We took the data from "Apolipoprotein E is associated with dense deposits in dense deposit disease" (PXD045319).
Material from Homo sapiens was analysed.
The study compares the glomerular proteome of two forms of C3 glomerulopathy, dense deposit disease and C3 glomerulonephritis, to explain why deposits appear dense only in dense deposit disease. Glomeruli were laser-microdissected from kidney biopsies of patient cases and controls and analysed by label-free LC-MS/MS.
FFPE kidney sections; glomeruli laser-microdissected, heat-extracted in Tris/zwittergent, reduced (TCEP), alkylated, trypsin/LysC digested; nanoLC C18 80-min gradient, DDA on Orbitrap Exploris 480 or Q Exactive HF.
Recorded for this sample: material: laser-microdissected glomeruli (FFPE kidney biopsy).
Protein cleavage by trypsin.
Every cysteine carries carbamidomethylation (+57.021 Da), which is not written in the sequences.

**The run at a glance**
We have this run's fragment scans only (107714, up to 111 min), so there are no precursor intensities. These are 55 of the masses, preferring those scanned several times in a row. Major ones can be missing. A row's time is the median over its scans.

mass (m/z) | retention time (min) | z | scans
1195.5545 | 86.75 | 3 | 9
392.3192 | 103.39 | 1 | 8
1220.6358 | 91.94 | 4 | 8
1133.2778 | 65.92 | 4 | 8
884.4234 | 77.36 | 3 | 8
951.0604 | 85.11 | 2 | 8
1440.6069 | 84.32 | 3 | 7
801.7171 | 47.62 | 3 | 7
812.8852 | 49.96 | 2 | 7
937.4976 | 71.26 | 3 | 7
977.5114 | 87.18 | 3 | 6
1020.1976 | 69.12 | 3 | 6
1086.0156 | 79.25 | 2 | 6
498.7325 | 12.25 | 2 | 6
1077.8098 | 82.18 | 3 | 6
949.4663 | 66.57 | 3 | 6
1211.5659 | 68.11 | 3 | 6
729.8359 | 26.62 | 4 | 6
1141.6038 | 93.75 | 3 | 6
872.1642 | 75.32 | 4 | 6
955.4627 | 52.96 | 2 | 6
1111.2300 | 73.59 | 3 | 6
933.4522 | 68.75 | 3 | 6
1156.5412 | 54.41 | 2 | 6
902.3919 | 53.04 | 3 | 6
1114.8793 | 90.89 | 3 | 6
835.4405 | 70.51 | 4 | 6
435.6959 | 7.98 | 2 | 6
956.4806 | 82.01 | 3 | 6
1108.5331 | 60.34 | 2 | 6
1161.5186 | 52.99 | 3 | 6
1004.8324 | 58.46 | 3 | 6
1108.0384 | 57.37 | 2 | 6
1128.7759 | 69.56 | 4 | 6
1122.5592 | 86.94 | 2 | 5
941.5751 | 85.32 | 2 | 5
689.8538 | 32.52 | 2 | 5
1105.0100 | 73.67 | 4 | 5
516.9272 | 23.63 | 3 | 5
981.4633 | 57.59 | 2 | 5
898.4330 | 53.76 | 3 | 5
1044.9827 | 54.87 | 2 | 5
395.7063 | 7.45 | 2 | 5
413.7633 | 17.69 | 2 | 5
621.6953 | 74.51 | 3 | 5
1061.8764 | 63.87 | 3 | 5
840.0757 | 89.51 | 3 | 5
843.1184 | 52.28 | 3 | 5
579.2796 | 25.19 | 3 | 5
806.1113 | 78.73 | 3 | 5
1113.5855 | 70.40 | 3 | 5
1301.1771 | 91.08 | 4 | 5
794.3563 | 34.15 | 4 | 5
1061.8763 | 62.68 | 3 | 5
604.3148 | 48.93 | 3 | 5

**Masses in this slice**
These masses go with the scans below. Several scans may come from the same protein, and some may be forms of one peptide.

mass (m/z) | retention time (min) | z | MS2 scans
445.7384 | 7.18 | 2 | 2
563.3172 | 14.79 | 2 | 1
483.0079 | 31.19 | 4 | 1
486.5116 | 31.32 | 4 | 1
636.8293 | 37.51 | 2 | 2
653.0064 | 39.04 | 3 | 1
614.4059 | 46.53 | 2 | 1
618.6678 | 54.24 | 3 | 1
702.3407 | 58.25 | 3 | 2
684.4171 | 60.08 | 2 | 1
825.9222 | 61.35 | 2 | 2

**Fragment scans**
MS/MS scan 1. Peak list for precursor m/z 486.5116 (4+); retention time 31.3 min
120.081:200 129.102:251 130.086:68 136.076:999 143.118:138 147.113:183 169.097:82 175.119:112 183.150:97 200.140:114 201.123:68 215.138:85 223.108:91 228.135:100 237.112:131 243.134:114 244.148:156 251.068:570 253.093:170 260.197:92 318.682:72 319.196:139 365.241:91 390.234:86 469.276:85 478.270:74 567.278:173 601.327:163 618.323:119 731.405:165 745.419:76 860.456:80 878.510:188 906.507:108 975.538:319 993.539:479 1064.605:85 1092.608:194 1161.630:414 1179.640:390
Annotation: 129.102 -> y1-H2O, 130.086 -> y1-NH3, 136.076 -> Imm-Y, 147.113 -> y1, 169.097 -> internal PA, 200.140 -> y2-H2O, 201.123 -> y2-NH3, 244.148 -> y5++, 253.093 -> b2, 319.196 -> y3, 390.234 -> y4, 469.276 -> y5-H2O, 601.327 -> y6, 878.510 -> a8, 906.507 -> b8, 993.539 -> b9, 1092.608 -> b10, 1161.630 -> b11-H2O, 1179.640 -> b11
First choice: HDTSLK[Methyl]PISVSYNPATAK
Reliability: 0.80
From: Carbonic anhydrase 1 (CA1, P00915), if the peptide is right

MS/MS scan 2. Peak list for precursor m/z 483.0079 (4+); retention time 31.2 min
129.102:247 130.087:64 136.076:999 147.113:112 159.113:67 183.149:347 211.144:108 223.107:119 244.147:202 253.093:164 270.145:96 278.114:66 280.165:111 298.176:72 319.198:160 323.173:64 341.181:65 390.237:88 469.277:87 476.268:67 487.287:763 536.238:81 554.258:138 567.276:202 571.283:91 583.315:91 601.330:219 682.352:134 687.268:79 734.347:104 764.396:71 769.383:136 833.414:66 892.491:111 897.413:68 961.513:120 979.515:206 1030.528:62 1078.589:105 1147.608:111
Annotation: 129.102 -> y1-H2O, 130.087 -> y1-NH3, 136.076 -> Imm-Y, 147.113 -> y1, 183.149 -> internal PI-CO, 211.144 -> internal PI, 244.147 -> y5++, 253.093 -> b2, 270.145 -> internal PAT, 278.114 -> internal YN, 280.165 -> internal PIS-H2O, 298.176 -> internal PIS, 319.198 -> y3, 341.181 -> internal PATA, 390.237 -> y4, 469.277 -> y5-H2O, 487.287 -> y5, 554.258 -> b5, 583.315 -> b11++, 601.330 -> y6, 682.352 -> b6, 764.396 -> y7, 833.414 -> y8-H2O, 892.491 -> b8, 961.513 -> b9-H2O, 979.515 -> b9, 1078.589 -> b10, 1147.608 -> b11-H2O
First choice: HDTSLKPISVSYNPATAK
Reliability: 0.99
From: Carbonic anhydrase 1 (CA1, P00915)

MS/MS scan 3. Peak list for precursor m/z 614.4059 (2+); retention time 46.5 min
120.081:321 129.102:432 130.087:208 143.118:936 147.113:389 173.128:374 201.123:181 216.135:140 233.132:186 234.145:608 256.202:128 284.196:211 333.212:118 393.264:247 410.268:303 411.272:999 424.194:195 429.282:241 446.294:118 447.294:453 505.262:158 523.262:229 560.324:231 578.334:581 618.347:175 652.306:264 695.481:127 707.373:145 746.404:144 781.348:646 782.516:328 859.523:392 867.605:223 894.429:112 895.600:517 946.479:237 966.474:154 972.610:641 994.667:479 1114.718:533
Annotation: 129.102 -> y1-H2O, 130.087 -> y1-NH3, 143.118 -> Imm-K(ac), 147.113 -> y1, 216.135 -> y2-H2O, 234.145 -> y2, 284.196 -> internal LGL, 333.212 -> y3, 446.294 -> y4, 695.481 -> b6, 782.516 -> b7, 867.605 -> a8, 895.600 -> b8, 994.667 -> b9, 1114.718 -> y10
First choice: IKLGLK[Acetyl]SLVSK
Reliability: 0.35
Other possibilities: IK[Acetyl]LGLKSLVSK (confidence 0.30); [Acetyl]-IKLGLKSLVSK (confidence 0.15); IK[Acetyl]LGIKSLVSK (confidence 0.05)
From: Histone H1.4 (H1-4, P10412) (or a close relative)

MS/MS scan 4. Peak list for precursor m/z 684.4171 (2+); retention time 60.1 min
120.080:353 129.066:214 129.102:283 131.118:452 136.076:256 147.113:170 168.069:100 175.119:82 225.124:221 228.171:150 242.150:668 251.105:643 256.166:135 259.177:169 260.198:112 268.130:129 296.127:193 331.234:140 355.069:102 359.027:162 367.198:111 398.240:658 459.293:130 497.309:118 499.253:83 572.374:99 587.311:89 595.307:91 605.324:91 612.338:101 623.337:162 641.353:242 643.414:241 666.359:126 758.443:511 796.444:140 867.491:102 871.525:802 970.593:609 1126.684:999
Annotation: 129.102 -> y1-H2O, 147.113 -> y1, 225.124 -> b2-NH3, 228.171 -> internal K[Formyl]V-CO, 242.150 -> b2, 256.166 -> internal K[Formyl]V, 260.198 -> y2, 331.234 -> y3, 398.240 -> b3, 459.293 -> y4, 497.309 -> b4, 572.374 -> y5, 643.414 -> y6, 758.443 -> y7, 871.525 -> y8, 970.593 -> y9, 1126.684 -> y10
First choice: LQK[Formyl]VLDALQAIK
Reliability: 0.90
From: Carbonic anhydrase 1 (CA1, P00915)

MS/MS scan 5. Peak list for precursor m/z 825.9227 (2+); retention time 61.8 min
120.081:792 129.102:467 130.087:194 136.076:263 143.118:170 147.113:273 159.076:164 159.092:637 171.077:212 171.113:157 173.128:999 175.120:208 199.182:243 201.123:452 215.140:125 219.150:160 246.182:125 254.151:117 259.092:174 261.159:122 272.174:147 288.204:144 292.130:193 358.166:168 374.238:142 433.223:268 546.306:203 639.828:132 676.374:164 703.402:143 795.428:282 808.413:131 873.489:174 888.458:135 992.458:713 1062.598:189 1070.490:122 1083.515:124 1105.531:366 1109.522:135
Annotation: 120.081 -> Imm-F, 129.102 -> y1-H2O, 130.087 -> y1-NH3, 147.113 -> y1, 159.092 -> Imm-W, 219.150 -> a2, 246.182 -> y2, 433.223 -> b3, 546.306 -> b4, 992.458 -> y9, 1105.531 -> y10
First choice: FVWLIGDQEDTTVK
Reliability: 0.90
From: Deoxyribonuclease gamma (DNASE1L3, Q13609)

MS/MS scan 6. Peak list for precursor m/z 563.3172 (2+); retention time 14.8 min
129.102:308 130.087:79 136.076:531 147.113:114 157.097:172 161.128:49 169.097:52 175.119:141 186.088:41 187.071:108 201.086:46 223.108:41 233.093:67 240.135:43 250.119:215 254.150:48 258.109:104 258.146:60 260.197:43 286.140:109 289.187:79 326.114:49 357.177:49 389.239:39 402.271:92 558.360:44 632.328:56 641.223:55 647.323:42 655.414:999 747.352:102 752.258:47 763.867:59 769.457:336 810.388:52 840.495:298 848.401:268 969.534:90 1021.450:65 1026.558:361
Annotation: 129.102 -> a2, 130.087 -> y1-NH3, 147.113 -> y1, 157.097 -> b2, 186.088 -> internal AN, 187.071 -> internal GE, 201.086 -> internal EA, 258.109 -> internal GEA, 258.146 -> a3, 286.140 -> b3, 357.177 -> b4, 558.360 -> y4, 655.414 -> y5, 769.457 -> y6, 840.495 -> y7, 969.534 -> y8, 1026.558 -> y9
First choice: VGEANPK[Acetyl]LQK
Reliability: 0.90
From: Carbonic anhydrase 1 (CA1, P00915)

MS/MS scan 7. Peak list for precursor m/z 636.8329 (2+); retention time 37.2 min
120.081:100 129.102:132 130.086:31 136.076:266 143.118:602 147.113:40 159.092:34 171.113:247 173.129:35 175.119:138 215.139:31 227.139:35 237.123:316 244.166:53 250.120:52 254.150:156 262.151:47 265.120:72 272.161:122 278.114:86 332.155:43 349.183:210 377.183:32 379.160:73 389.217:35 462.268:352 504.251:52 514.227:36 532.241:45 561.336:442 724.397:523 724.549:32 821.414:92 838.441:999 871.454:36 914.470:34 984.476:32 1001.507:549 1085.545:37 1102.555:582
Annotation: 136.076 -> Imm-Y, 143.118 -> a2, 171.113 -> b2, 175.119 -> y1, 215.139 -> internal IT, 237.123 -> internal TY-CO, 244.166 -> a3, 250.120 -> internal YN-CO, 254.150 -> b3-H2O, 262.151 -> y2, 265.120 -> internal TY, 272.161 -> b3, 278.114 -> internal YN, 332.155 -> y3-NH3, 349.183 -> y3, 377.183 -> internal NYV, 379.160 -> internal TYN, 462.268 -> y4, 532.241 -> b5-NH3, 561.336 -> y5, 724.397 -> y6, 821.414 -> y7-NH3, 838.441 -> y7, 984.476 -> y8-NH3, 1001.507 -> y8, 1102.555 -> y9
First choice: GITYNYVISSR
Reliability: 0.99
From: Deoxyribonuclease gamma (DNASE1L3, Q13609)

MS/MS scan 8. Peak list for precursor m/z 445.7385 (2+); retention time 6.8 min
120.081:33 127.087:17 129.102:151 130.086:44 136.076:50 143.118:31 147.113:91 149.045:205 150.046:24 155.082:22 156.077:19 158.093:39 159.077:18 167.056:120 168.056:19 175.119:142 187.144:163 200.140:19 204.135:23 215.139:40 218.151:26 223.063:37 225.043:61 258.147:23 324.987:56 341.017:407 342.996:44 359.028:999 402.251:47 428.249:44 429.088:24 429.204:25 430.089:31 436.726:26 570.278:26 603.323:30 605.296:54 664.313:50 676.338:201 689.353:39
Annotation: 158.093 -> y1-NH3, 175.119 -> y1, 187.144 -> a2, 215.139 -> b2, 436.726 -> precursor-H2O++, 605.296 -> y5, 676.338 -> y6
First choice: TIATSQNR
Reliability: 0.45
From: Prohibitin-2 (PHB2, Q99623), if the peptide is right

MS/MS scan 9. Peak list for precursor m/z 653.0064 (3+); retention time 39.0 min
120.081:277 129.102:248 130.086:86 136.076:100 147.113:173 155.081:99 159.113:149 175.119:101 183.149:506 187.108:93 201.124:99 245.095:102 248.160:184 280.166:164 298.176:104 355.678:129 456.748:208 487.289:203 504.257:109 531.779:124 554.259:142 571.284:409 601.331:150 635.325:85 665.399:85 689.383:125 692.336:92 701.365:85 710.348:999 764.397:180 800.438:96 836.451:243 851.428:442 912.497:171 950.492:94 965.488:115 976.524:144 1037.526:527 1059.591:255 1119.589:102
Relative to scan 2, the neutral mass is about 27.99 Da heavier. Recurring here: scan 2's b5, y1, y5, y6 and y7. Shifted by that mass: that scan's b6 to 710.348.
Annotation: 129.102 -> y1-H2O, 130.086 -> y1-NH3, 136.076 -> Imm-Y, 147.113 -> y1, 187.108 -> y4-NH3++, 201.124 -> y2-NH3, 280.166 -> internal PIS-H2O, 298.176 -> internal PIS, 355.678 -> b6++, 487.289 -> y5, 504.257 -> b9++, 554.259 -> b5, 601.331 -> y6, 692.336 -> b6-H2O, 710.348 -> b6, 764.397 -> y7, 851.428 -> y8, 950.492 -> y9, 1037.526 -> y10
First choice: HDTSLK[Formyl]PISVSYNPATAK
Reliability: 0.90
From: Carbonic anhydrase 1 (CA1, P00915)

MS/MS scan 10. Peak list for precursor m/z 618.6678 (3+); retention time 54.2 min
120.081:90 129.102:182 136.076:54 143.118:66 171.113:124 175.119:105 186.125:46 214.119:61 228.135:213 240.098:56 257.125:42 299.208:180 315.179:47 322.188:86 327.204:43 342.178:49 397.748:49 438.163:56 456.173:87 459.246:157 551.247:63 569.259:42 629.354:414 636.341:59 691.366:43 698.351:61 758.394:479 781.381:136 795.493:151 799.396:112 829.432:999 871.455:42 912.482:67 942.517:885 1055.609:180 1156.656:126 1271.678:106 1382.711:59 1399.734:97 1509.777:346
Annotation: 120.081 -> Imm-F, 143.118 -> a2, 171.113 -> b2, 175.119 -> y1, 214.119 -> internal GGV, 228.135 -> b3, 257.125 -> internal QQ, 299.208 -> a4, 315.179 -> y5++, 322.188 -> y2, 327.204 -> b4, 342.178 -> internal GGVQ, 459.246 -> y3, 629.354 -> y5, 636.341 -> y11++, 691.366 -> y12-H2O++, 698.351 -> b7, 758.394 -> y6, 781.381 -> b8-H2O, 799.396 -> b8, 829.432 -> y7, 912.482 -> b9, 942.517 -> y8, 1055.609 -> y9, 1156.656 -> y10, 1271.678 -> y11, 1382.711 -> y12-NH3, 1399.734 -> y12, 1509.777 -> y13-H2O
First choice: IGGVQQDTILAEGLHFR
Reliability: 0.99
From: Prohibitin-2 (PHB2, Q99623)

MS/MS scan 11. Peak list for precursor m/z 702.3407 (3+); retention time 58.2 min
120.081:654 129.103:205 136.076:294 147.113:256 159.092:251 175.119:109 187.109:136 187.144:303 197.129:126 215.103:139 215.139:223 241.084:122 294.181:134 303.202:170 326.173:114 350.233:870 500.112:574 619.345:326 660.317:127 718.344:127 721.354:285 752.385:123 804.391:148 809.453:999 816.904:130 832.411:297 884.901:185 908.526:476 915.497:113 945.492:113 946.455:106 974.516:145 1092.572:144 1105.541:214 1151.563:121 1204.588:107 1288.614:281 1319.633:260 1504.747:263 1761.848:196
Annotation: 120.081 -> Imm-F, 129.103 -> y1-H2O, 147.113 -> y1, 187.144 -> a2, 197.129 -> b2-H2O, 215.139 -> b2, 294.181 -> y2, 326.173 -> b3-H2O, 619.345 -> y5, 660.317 -> y11++, 752.385 -> y13++, 816.904 -> y14++, 1105.541 -> y9, 1204.588 -> y10, 1319.633 -> y11, 1761.848 -> y15
First choice: LTEEEALDVSDHFPVEFK
Reliability: 0.99
From: Deoxyribonuclease gamma (DNASE1L3, Q13609)

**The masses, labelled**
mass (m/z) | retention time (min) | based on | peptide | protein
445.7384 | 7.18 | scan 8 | TIATSQNR (only a guess) | PHB2, if the peptide is right
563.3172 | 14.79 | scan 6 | VGEANPK[Acetyl]LQK | CA1
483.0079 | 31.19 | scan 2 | HDTSLKPISVSYNPATAK | CA1
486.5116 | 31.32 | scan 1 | HDTSLK[Methyl]PISVSYNPATAK (uncertain) | CA1, if the peptide is right
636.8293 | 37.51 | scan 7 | GITYNYVISSR | DNASE1L3
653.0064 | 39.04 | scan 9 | HDTSLK[Formyl]PISVSYNPATAK | CA1
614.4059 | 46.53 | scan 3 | IKLGLK[Acetyl]SLVSK (site uncertain) | H1-4 (or a close relative)
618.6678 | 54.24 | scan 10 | IGGVQQDTILAEGLHFR | PHB2
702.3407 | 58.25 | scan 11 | LTEEEALDVSDHFPVEFK | DNASE1L3
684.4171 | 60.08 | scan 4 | LQK[Formyl]VLDALQAIK | CA1
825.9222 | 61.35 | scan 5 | FVWLIGDQEDTTVK | DNASE1L3

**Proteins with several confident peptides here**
- Scans 2, 4, 6 and 9: 3 peptides of Carbonic anhydrase 1 (CA1, P00915). These scans cover residues 41-58 and 151-169 of its 261 residues. Scan 1 may belong here too.
- Scans 5, 7 and 11: 3 peptides of Deoxyribonuclease gamma (DNASE1L3, Q13609). These scans cover residues 82-92, 213-226 and 263-280 of its 305 residues.